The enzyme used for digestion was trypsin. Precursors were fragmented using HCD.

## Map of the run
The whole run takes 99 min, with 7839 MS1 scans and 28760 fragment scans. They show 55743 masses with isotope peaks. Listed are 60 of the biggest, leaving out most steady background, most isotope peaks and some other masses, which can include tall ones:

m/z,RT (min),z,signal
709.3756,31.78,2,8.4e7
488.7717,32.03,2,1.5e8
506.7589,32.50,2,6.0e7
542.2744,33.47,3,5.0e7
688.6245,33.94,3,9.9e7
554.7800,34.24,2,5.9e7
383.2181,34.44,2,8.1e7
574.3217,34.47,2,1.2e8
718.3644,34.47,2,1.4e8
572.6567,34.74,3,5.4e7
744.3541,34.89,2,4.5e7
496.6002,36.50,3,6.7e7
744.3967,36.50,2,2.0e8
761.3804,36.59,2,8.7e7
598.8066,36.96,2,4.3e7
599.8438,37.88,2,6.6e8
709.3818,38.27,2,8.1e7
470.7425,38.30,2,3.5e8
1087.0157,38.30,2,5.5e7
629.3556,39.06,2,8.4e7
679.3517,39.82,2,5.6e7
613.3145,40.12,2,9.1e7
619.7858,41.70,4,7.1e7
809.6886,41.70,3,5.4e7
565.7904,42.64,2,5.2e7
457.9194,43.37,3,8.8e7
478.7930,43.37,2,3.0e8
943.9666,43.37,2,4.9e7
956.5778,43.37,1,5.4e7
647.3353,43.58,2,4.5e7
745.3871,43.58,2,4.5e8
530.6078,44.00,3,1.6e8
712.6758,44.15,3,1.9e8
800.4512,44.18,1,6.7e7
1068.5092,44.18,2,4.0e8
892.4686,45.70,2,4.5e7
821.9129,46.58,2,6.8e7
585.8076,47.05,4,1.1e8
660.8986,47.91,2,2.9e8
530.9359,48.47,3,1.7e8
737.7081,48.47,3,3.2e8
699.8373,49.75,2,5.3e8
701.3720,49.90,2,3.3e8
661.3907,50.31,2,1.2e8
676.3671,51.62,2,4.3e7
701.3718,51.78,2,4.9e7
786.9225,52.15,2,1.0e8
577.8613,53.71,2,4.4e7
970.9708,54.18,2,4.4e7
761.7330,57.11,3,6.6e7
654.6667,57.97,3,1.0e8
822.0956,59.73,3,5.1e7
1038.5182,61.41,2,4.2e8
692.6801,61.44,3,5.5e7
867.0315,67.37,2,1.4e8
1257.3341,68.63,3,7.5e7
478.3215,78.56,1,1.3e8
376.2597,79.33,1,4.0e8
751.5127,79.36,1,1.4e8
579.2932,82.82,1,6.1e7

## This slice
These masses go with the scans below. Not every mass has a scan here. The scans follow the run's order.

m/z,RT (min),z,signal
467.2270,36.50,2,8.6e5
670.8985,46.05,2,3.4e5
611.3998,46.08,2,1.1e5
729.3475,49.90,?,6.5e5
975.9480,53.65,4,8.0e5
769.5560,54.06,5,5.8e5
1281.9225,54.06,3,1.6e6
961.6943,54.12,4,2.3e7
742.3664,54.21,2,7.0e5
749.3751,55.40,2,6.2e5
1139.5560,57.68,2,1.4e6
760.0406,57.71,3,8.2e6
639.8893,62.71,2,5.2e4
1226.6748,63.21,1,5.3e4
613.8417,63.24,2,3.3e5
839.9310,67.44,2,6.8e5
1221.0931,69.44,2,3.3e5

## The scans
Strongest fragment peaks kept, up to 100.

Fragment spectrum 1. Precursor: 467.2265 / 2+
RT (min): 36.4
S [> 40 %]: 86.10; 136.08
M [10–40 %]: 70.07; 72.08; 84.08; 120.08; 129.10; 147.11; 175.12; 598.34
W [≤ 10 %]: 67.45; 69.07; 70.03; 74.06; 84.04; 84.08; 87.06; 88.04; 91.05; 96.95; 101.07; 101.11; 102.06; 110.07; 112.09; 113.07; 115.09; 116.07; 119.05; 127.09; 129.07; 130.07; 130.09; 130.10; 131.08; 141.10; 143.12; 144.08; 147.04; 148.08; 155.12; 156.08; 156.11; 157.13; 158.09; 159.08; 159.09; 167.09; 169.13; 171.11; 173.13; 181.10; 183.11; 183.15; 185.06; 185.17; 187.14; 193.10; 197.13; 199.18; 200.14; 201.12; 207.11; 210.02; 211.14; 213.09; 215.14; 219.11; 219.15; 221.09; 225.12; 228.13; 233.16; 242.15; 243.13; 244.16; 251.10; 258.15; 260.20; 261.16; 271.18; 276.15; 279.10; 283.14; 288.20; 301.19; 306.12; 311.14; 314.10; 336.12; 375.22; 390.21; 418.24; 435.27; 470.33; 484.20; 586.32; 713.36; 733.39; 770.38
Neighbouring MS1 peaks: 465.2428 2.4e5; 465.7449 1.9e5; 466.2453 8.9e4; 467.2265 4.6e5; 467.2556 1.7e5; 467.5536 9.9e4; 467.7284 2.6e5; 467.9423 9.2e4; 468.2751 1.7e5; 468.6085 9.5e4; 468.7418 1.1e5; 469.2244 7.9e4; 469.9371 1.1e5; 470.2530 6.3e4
Fragment ions:
175.12 y1 +R
288.20 y2 +L
435.27 y3 +F
598.34 y4 +Y
713.36 y5 +D
770.38 y6 +G
221.09 b2 +YG
336.12 b3 +D
158.09 y1-17
271.18 y2-17
418.24 y3-17
193.10 a2
233.16 int(FL-28)
251.10 int(DY-28)
261.16 int(FL)
279.10 int(DY)
283.14 int(YF-28)
311.14 int(YF)
86.10 imm L/I
88.04 imm D
112.09 imm R-17
120.08 imm F
136.08 imm Y
Assignment: YGDYFLR (confident, 99%)

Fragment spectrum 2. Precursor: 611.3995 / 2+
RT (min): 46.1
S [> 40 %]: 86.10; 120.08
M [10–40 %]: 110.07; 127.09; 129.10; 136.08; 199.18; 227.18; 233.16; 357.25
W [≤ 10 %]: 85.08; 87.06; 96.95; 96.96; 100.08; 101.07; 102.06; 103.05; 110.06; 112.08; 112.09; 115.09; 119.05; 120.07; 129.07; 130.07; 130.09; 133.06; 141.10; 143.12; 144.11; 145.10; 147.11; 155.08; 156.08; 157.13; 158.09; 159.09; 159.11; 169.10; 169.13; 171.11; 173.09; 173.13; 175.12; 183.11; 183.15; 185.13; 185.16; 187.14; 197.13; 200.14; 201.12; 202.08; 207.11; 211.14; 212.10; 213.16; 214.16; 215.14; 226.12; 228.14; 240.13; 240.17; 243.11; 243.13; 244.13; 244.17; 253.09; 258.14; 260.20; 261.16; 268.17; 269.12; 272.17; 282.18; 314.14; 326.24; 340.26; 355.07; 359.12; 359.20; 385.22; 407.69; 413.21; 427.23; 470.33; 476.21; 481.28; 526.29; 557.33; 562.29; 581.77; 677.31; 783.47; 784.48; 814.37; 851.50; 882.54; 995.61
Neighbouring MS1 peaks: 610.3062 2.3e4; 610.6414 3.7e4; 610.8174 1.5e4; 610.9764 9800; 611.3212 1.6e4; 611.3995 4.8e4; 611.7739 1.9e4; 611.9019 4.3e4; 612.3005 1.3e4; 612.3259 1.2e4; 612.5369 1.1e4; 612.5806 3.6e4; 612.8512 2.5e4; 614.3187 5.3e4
Fragment ions:
147.11 y1 +K
260.20 y2 +L
357.25 y3 +P
470.33 y4 +L
783.47 y7 +ANQ
882.54 y8 +V
995.61 y9 +I
227.18 b2 +II
340.26 b3 +I
129.10 y1-18
130.09 y1-17
199.18 a2
314.14 int(ANQ)
326.24 int(IIV)
413.21 int(VANQ)
427.23 int(ANQL)
86.10 imm L/I
87.06 imm N
101.07 imm Q
Assignment: IIIVANQLPLK (possible, 50%); IIIVANQLPIK (possible, 50%)

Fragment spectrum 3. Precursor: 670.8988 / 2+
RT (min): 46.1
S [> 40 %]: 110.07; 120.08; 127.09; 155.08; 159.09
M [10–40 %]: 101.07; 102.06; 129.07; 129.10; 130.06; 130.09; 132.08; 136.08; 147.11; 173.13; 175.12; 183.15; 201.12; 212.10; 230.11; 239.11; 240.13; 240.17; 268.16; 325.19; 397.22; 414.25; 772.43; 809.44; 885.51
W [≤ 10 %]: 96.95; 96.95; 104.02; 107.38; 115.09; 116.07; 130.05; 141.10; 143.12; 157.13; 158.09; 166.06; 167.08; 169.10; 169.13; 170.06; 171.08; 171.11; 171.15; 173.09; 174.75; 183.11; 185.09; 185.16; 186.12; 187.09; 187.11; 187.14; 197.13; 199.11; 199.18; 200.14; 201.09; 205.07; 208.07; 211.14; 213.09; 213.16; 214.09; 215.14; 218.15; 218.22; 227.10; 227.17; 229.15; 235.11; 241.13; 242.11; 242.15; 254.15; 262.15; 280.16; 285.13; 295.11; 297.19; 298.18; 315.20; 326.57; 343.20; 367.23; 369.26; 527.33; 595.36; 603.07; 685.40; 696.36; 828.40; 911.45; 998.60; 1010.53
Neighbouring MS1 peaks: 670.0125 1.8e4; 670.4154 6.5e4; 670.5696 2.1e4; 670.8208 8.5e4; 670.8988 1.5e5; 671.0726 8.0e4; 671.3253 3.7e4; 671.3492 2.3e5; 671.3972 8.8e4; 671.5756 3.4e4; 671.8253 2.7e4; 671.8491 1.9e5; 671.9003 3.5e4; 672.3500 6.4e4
Fragment ions:
175.12 y1 +R
414.25 y4 +PAA
527.33 y5 +L
685.40 y7 +GT
772.43 y8 +S
885.51 y9 +L
998.60 y10 +L
129.07 b2 +GA
230.11 b3 +T
343.20 b4 +L
158.09 y1-17
397.22 y4-17
212.10 b3-18
325.19 b4-18
101.07 a2
315.20 a4
Assignment: GATLLLSGTLPAAR (confident, 99%)

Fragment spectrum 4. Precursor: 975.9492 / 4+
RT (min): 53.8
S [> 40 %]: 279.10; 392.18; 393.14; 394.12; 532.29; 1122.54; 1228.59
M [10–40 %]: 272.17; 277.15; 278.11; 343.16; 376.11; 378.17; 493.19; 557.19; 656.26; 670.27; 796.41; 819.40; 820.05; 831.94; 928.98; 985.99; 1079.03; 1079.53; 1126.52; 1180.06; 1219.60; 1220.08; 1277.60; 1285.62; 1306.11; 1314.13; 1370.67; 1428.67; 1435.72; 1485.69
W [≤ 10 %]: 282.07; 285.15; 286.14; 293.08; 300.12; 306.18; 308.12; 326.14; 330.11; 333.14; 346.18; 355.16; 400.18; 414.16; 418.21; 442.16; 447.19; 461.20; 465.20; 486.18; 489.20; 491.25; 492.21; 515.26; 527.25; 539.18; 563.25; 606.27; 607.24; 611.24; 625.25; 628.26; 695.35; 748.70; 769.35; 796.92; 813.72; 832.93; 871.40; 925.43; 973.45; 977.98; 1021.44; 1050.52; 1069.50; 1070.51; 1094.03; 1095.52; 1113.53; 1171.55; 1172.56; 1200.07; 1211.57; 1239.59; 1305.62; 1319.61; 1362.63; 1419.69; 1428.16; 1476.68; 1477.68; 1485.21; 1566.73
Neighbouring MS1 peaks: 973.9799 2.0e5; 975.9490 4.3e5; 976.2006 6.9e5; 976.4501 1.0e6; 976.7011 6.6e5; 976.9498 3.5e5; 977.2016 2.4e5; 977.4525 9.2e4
Fragment ions:
272.17 y2 +PR
532.29 y4 +PY
695.35 y5 +Y
796.41 y6 +T
925.43 y7 +E
1069.50 y9 +GS
1126.52 y10 +G
1239.59 y11 +L
1435.72 y13 +PV
831.94 y15^2 +AR
928.98 y16^2 +H[Carbamidomethyl]
985.99 y17^2 +N
1050.52 y18^2 +E
1079.03 y19^2 +G
1122.54 y20^2 +S
748.70 y20^3
1180.06 y21^2 +D
1228.59 y22^2 +P
819.40 y22^3
1285.62 y23^2 +N
1314.13 y24^2 +G
1370.67 y25^2 +L
1428.16 y26^2 +D
1485.21 y27^2 +N
1566.73 y28^2 +Y
277.15 b2 +IY
392.18 b3 +D
670.27 b5 +YD
769.35 b6 +V
418.21 y3-17
515.26 y4-17
1070.51 y19-17^2
1113.53 y20-18^2
1171.55 y21-17^2
1219.60 y22-18^2
1220.08 y22-17^2
1305.62 y24-17^2
1419.69 y26-17^2
1476.68 y27-17^2
278.11 int(YN)
279.10 int(YD)
285.15 int(LGN)
286.14 int(DLG)
300.12 int(PDS)
343.16 int(NDL)
378.17 int(YDV)
393.14 int(YND)
394.12 int(DYD)
400.18 int(NDLG)
414.16 int(NPDS)
442.16 int(YDY)
486.18 int(PDSGE)
493.19 int(DYDV)
557.19 int(YDYD)
1079.53 y19^2 13C
1306.11 y24-17^2 13C
1428.67 y26^2 13C
Assignment: IYDYDVYNDLGNPDSGENH[Carbamidomethyl]ARPVLGGSETYPYPR (probable, 90%)

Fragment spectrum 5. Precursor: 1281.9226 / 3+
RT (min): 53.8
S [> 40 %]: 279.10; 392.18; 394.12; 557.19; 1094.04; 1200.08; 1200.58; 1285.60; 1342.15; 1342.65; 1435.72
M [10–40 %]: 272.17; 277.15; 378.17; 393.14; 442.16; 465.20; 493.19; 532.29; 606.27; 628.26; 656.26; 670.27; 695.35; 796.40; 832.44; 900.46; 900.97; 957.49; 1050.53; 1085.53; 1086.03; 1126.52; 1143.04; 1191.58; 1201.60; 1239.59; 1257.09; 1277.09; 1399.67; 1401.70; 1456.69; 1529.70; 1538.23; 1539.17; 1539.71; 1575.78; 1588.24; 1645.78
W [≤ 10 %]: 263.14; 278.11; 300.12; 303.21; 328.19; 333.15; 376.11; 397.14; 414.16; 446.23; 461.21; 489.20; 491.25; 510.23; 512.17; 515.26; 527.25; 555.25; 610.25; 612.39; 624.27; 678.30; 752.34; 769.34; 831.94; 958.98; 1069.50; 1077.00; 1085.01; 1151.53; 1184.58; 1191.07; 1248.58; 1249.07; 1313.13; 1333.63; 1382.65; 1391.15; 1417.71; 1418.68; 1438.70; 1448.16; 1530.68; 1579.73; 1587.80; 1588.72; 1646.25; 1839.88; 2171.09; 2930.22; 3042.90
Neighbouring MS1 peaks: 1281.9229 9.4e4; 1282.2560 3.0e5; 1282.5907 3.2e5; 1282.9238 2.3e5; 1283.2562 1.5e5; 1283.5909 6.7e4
Compared with scan 4, this peptide measures about 57.02 Da lighter. Recurring here: scan 4's y4, y5, y6, y9, y10, y11, y13 and y15^2. Moved by the same mass, divided by the ion's charge: scan 4's y16^2 to 900.46, y17^2 to 957.49, y19^2 to 1050.53, y20^2 to 1094.04, y21^2 to 1151.53.
Fragment ions:
272.17 y2 +PR
532.29 y4 +PY
695.35 y5 +Y
796.40 y6 +T
1069.50 y9 +GSE
1126.52 y10 +G
1239.59 y11 +L
1435.72 y13 +PV
831.94 y15^2 +AR
900.46 y16^2 +H
957.49 y17^2 +N
1050.53 y19^2 +GE
1094.04 y20^2 +S
1151.53 y21^2 +D
1200.08 y22^2 +P
1257.09 y23^2 +N
1285.60 y24^2 +G
1342.15 y25^2 +L
1399.67 y26^2 +D
1456.69 y27^2 +N
1538.23 y28^2 +Y
277.15 b2 +IY
392.18 b3 +D
555.25 b4 +Y
670.27 b5 +D
769.34 b6 +V
515.26 y4-17
1417.71 y13-18
1418.68 y13-17
1085.01 y20-18^2
1085.53 y20-17^2
1143.04 y21-17^2
1191.07 y22-18^2
1191.58 y22-17^2
1248.58 y23-17^2
1277.09 y24-17^2
1333.63 y25-17^2
1391.15 y26-17^2
1448.16 y27-17^2
1529.70 y28-17^2
527.25 a4
263.14 int(VY)
278.11 int(YN)
279.10 int(YD)
300.12 int(PDS)
378.17 int(YDV)
393.14 int(YND)
394.12 int(DYD)
414.16 int(NPDS)
442.16 int(YDY)
493.19 int(DYDV)
557.19 int(YDYD)
832.44 y15^2 13C
900.97 y16^2 13C
1086.03 y20-17^2 13C
1200.58 y22^2 13C
1342.65 y25^2 13C
Assignment: IYDYDVYNDLGNPDSGENHARPVLGGSETYPYPR (confident, 99%)

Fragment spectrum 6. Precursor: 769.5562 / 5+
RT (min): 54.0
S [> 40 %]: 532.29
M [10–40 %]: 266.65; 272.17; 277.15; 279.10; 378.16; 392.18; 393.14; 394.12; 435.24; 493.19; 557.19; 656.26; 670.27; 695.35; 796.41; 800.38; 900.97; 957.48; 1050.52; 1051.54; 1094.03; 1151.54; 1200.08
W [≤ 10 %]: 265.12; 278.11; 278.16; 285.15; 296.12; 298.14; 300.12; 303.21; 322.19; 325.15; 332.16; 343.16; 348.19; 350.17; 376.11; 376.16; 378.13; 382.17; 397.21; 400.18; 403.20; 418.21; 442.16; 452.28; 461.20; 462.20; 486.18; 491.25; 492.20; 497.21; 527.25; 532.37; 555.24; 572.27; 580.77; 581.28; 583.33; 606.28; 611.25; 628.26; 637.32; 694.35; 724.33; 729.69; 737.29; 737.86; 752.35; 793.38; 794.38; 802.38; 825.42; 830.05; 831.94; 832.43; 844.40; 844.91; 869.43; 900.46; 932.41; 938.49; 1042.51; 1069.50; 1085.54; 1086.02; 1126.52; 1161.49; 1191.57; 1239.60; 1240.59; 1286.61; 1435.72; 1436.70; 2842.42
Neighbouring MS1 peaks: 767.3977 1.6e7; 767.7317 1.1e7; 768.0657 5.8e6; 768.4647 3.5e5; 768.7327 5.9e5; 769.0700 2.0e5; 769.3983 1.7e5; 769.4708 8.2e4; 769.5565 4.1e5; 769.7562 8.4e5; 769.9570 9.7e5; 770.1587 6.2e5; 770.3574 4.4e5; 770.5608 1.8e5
The same neutral mass as scan 5, in a different charge state and at about the same time. The peaks in common include scan 5's y13, y15^2, y16^2, y17^2, y19^2, y20^2, y21^2 and y22^2.
Fragment ions:
272.17 y2 +PR
435.24 y3 +Y
532.29 y4 +P
266.65 y4^2
695.35 y5 +Y
796.41 y6 +T
1069.50 y9 +GSE
1126.52 y10 +G
1239.60 y11 +L
1435.72 y13 +PV
831.94 y15^2 +AR
900.46 y16^2 +H
957.48 y17^2 +N
1050.52 y19^2 +GE
1094.03 y20^2 +S
729.69 y20^3
1151.54 y21^2 +D
1200.08 y22^2 +P
800.38 y22^3
277.15 b2 +IY
392.18 b3 +D
555.24 b4 +Y
670.27 b5 +D
932.41 b7 +VY
1161.49 b9 +ND
418.21 y3-17
1085.54 y20-17^2
1191.57 y22-17^2
527.25 a4
265.12 int(TY)
278.11 int(YN)
279.10 int(YD)
285.15 int(LGN)
300.12 int(PDS)
343.16 int(NDL)
378.16 int(YDV)
393.14 int(YND)
394.12 int(DYD)
400.18 int(NDLG)
442.16 int(YDY)
486.18 int(PDSGE)
493.19 int(DYDV)
557.19 int(YDYD)
832.43 y15^2 13C
900.97 y16^2 13C
Assignment: IYDYDVYNDLGNPDSGENHARPVLGGSETYPYPR (confident, 99%)

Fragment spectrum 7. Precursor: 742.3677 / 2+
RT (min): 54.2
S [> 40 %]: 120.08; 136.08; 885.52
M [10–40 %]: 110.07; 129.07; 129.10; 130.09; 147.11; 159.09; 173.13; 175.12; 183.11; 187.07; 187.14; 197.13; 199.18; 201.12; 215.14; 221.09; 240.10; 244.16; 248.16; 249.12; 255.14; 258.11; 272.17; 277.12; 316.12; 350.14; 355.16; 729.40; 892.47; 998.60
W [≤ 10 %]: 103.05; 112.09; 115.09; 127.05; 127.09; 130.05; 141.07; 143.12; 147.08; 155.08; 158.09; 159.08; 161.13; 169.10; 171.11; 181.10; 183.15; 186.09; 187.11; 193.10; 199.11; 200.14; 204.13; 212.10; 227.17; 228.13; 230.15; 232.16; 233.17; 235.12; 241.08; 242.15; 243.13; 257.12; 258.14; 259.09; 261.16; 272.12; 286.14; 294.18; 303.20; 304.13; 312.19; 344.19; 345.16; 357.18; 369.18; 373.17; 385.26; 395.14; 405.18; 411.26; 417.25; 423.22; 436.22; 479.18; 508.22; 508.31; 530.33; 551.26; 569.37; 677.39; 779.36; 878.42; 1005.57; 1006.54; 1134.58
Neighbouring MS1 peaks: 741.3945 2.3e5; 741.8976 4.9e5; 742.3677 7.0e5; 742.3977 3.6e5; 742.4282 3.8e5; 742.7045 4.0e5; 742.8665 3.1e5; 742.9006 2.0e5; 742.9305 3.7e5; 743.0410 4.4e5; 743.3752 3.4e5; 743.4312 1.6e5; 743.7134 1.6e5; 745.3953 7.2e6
Fragment ions:
175.12 y1 +R
272.17 y2 +P
385.26 y3 +I
569.37 y5 +AI
729.40 y6 +C[Carbamidomethyl]
892.47 y7 +Y
1005.57 y8 +I
1134.58 y9 +E
221.09 b2 +YG
350.14 b3 +E
479.18 b4 +E
158.09 y1-17
255.14 y2-17
193.10 a2
316.12 int(GEE)
345.16 int(C[Carbamidomethyl]AI)
395.14 int(YC[Carbamidomethyl]A)
508.22 int(IYC[Carbamidomethyl]A)
112.09 imm R-17
136.08 imm Y
Assignment: YGEEIYC[Carbamidomethyl]AIIPR (confident, 99%)

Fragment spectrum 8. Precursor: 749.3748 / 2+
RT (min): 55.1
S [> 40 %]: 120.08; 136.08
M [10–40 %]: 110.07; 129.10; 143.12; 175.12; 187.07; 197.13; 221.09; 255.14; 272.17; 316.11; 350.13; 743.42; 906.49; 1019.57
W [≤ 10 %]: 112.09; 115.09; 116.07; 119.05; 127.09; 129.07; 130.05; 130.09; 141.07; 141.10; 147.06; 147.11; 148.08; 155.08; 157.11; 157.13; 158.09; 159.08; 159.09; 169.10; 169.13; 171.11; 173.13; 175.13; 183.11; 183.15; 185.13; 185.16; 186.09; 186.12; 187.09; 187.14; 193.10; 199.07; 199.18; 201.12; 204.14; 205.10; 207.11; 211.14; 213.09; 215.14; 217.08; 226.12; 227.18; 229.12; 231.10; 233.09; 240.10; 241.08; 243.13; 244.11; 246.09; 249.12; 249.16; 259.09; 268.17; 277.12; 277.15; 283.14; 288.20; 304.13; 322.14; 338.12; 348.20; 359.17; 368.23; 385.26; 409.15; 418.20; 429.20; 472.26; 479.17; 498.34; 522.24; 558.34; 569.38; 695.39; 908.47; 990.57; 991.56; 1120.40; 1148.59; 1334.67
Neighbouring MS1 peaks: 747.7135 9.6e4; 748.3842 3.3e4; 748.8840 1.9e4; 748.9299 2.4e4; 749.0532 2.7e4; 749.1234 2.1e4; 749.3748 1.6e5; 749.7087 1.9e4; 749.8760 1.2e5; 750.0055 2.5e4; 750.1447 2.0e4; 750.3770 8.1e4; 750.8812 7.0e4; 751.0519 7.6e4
Relative to scan 7, this peptide measures about 14.01 Da heavier. Recurring here: that scan's b2, b3, b4, y1, y2, y3 and y5. Shifted by that mass: scan 7's y6 to 743.42, y7 to 906.49, y8 to 1019.57.
Fragment ions:
175.12 y1 +R
272.17 y2 +P
385.26 y3 +I
498.34 y4 +I
569.38 y5 +A
743.42 y6 +C[Propionamide]
906.49 y7 +Y
1019.57 y8 +I
1334.67 y11 +GEE
221.09 b2 +YG
350.13 b3 +E
479.17 b4 +E
157.11 y1-18
158.09 y1-17
255.14 y2-17
368.23 y3-17
193.10 a2
322.14 a3
316.11 int(GEE)
359.17 int(C[Propionamide]AI)
409.15 int(YC[Propionamide]A)
429.20 int(GEEI)
472.26 int(C[Propionamide]AII)
522.24 int(IYC[Propionamide]A)
112.09 imm R-17
136.08 imm Y
Assignment: YGEEIYC[Propionamide]AIIPR (probable, 90%)

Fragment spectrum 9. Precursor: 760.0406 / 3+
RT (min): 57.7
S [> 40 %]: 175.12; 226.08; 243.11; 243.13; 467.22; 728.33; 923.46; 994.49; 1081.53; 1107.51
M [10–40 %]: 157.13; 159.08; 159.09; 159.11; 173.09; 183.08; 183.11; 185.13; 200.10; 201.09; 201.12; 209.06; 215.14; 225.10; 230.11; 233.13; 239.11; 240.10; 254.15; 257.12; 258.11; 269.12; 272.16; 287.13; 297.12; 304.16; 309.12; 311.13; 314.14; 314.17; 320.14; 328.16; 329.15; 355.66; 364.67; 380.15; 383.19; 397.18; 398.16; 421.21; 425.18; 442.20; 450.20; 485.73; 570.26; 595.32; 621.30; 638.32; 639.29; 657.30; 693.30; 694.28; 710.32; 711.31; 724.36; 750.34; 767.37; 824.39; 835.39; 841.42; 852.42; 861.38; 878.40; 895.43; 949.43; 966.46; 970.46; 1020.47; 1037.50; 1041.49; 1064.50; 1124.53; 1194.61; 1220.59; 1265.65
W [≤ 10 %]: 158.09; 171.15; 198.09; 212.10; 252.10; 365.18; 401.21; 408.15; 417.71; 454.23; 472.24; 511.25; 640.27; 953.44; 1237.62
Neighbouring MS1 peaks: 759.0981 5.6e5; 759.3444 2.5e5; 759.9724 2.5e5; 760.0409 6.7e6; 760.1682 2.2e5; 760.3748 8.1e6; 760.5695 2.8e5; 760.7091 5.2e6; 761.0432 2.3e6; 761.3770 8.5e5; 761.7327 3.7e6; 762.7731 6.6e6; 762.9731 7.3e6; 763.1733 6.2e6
Fragment ions:
175.12 y1 +R
304.16 y2 +E
467.22 y3 +Y
638.32 y4 +K[Carbamyl]
767.37 y5 +E
895.43 y6 +Q
966.46 y7 +A
1037.50 y8 +A
1124.53 y9 +S
1237.62 y10 +L
243.11 b2 +NQ
314.14 b3 +A
442.20 b4 +Q
570.26 b5 +Q
657.30 b6 +S
728.33 b7 +A
841.42 b8 +L
970.46 b9 +E
1041.49 b10 +A
158.09 y1-17
287.13 y2-17
450.20 y3-17
621.30 y4-17
750.34 y5-17
878.40 y6-17
949.43 y7-17
1020.47 y8-17
1107.51 y9-17
1220.59 y10-17
225.10 b2-18
226.08 b2-17
297.12 b3-17
425.18 b4-17
639.29 b6-18
640.27 b6-17
710.32 b7-18
711.31 b7-17
824.39 b8-17
953.44 b9-17
157.13 int(AL-28)
159.08 int(SA)
173.09 int(EA-28)
183.08 int(EA-18)
183.11 int(LS-18)
185.13 int(AL)
200.10 int(QA)
201.09 int(EA)
201.12 int(LS)
212.10 int(SAA-18)
215.14 int(LE-28)
230.11 int(SAA)
240.10 int(QE-18)
243.13 int(LE)
254.15 int(SAL-18)
257.12 int(QQ)
258.11 int(QE)
272.16 int(SAL)
311.13 int(AQE-18)
314.17 int(ALE)
328.16 int(QAQ)
329.15 int(AQE)
Assignment: NQAQQSALEALSAAQEK[Carbamyl]YER (probable, 90%)

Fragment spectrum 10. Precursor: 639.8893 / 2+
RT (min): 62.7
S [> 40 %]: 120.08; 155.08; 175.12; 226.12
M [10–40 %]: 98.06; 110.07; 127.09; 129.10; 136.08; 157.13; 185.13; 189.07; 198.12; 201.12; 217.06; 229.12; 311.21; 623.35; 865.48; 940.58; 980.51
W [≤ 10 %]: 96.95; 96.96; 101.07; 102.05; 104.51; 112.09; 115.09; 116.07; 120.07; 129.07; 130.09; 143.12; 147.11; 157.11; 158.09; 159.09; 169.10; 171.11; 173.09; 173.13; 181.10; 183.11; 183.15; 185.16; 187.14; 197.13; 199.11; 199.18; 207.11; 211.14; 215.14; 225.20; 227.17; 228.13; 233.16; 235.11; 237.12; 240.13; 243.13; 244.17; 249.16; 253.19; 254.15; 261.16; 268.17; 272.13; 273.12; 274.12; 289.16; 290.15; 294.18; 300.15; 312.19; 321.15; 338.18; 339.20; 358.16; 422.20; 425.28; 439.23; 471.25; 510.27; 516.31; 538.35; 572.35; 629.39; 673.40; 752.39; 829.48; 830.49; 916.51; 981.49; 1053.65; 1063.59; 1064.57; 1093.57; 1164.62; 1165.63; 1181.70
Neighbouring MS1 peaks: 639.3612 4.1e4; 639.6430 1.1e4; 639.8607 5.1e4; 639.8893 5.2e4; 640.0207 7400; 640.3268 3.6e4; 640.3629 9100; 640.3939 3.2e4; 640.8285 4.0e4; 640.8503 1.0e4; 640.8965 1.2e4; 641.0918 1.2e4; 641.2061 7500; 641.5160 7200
Fragment ions:
175.12 y1 +R
290.15 y2 +D
516.31 y4 +LL
940.58 y8
155.08 b2 +PG
226.12 b3 +A
339.20 b4 +L
157.11 y1-18
158.09 y1-17
272.13 y2-18
273.12 y2-17
127.09 a2
198.12 a3
311.21 a4
294.18 int(LPT-18)
312.19 int(LPT)
425.28 int(LPTI)
112.09 imm R-17
Assignment: PGALPTILLLDR (probable, 90%)

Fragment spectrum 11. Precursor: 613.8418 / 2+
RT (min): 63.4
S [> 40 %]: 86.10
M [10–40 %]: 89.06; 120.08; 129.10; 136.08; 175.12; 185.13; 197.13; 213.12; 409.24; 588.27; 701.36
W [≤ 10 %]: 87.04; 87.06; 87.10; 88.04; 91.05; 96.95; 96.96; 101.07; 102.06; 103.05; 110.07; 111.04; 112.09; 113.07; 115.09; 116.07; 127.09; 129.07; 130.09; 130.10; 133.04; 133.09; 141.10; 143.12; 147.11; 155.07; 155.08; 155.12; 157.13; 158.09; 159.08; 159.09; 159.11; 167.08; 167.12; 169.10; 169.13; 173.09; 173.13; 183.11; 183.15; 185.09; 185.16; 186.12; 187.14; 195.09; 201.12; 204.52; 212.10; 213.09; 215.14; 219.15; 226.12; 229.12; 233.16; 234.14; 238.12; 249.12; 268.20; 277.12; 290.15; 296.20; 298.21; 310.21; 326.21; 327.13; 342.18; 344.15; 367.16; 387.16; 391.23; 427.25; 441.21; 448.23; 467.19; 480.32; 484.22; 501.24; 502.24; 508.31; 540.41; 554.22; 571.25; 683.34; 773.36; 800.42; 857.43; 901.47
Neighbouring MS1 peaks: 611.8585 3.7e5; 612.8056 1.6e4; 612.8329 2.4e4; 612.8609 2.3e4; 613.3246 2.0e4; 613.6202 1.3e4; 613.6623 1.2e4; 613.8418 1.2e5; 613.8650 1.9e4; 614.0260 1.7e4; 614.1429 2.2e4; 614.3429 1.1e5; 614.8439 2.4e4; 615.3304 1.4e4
Fragment ions:
175.12 y1 +R
290.15 y2 +D
501.24 y4 +PN
588.27 y5 +S
701.36 y6 +L
800.42 y7 +V
901.47 y8 +T
213.12 b2 +[Formyl]-AI
326.21 b3 +L
427.25 b4 +T
158.09 y1-17
387.16 y3-17
484.22 y4-17
571.25 y5-17
683.34 y6-18
342.18 y6-18^2
409.24 b4-18
508.31 b5-18
185.13 a2
298.21 a3
167.08 int(SP-18)
173.13 int(TV-28)
183.11 int(TV-18)
185.09 int(SP)
187.14 int(LT-28)
197.13 int(LT-18)
201.12 int(TV)
212.10 int(PN)
215.14 int(LT)
327.13 int(PND)
86.10 imm L/I
87.06 imm N
88.04 imm D
112.09 imm R-17
Assignment: [Formyl]-AILTVLSPNDR (probable, 85%); something else (unlikely, 15%)

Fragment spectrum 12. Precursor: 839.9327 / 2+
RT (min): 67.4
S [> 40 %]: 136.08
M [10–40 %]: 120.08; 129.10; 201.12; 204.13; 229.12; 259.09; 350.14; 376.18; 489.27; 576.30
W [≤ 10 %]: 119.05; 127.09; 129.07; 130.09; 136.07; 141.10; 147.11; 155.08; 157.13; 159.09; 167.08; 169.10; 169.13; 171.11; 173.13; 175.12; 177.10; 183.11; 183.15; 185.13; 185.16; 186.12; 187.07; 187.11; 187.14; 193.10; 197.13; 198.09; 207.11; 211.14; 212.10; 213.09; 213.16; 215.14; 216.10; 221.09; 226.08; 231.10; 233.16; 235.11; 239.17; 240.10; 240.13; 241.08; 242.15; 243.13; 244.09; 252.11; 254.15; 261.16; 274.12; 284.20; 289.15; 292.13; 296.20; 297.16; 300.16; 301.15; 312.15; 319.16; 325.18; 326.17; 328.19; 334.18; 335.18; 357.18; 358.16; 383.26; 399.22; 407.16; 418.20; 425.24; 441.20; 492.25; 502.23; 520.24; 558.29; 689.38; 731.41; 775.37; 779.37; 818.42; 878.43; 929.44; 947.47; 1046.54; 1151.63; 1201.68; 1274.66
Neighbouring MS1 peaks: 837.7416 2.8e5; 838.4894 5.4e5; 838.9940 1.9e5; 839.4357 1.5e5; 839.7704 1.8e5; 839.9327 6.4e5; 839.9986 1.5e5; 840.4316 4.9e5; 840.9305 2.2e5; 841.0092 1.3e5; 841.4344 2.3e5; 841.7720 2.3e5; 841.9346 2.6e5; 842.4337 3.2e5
Fragment ions:
147.11 y1 +K
204.13 y2 +G
319.16 y3 +D
376.18 y4 +G
489.27 y5 +L
576.30 y6 +S
689.38 y7 +L
818.42 y8 +E
947.47 y9 +E
1046.54 y10 +V
1274.66 y12 +DL
171.11 b2 +LG
334.18 b3 +Y
520.24 b5 +AD
129.10 y1-18
130.09 y1-17
186.12 y2-18
187.11 y2-17
301.15 y3-18
558.29 y6-18
929.44 y9-18
502.23 b5-18
492.25 a5
292.13 int(GYA)
300.16 int(ADL)
328.19 int(DLV)
350.14 int(YAD)
358.16 int(VEE)
407.16 int(GYAD)
136.08 imm Y
Assignment: LGYADLVEELSLGDGK (confident, 99%)

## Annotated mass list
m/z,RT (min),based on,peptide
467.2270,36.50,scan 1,YGDYFLR
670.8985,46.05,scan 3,GATLLLSGTLPAAR
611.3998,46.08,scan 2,IIIVANQLPLK (I or L uncertain)
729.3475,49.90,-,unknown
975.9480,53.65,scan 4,IYDYDVYNDLGNPDSGENH[Carbamidomethyl]ARPVLGGSETYPYPR
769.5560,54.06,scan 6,IYDYDVYNDLGNPDSGENHARPVLGGSETYPYPR
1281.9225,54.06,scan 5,IYDYDVYNDLGNPDSGENHARPVLGGSETYPYPR
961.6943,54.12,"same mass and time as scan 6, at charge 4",IYDYDVYNDLGNPDSGENHARPVLGGSETYPYPR
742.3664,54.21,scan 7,YGEEIYC[Carbamidomethyl]AIIPR
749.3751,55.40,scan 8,YGEEIYC[Propionamide]AIIPR
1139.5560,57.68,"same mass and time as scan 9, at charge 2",NQAQQSALEALSAAQEK[Carbamyl]YER
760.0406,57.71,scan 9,NQAQQSALEALSAAQEK[Carbamyl]YER
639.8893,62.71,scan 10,PGALPTILLLDR
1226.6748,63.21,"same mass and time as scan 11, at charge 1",[Formyl]-AILTVLSPNDR
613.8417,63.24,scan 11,[Formyl]-AILTVLSPNDR
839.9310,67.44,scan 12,LGYADLVEELSLGDGK
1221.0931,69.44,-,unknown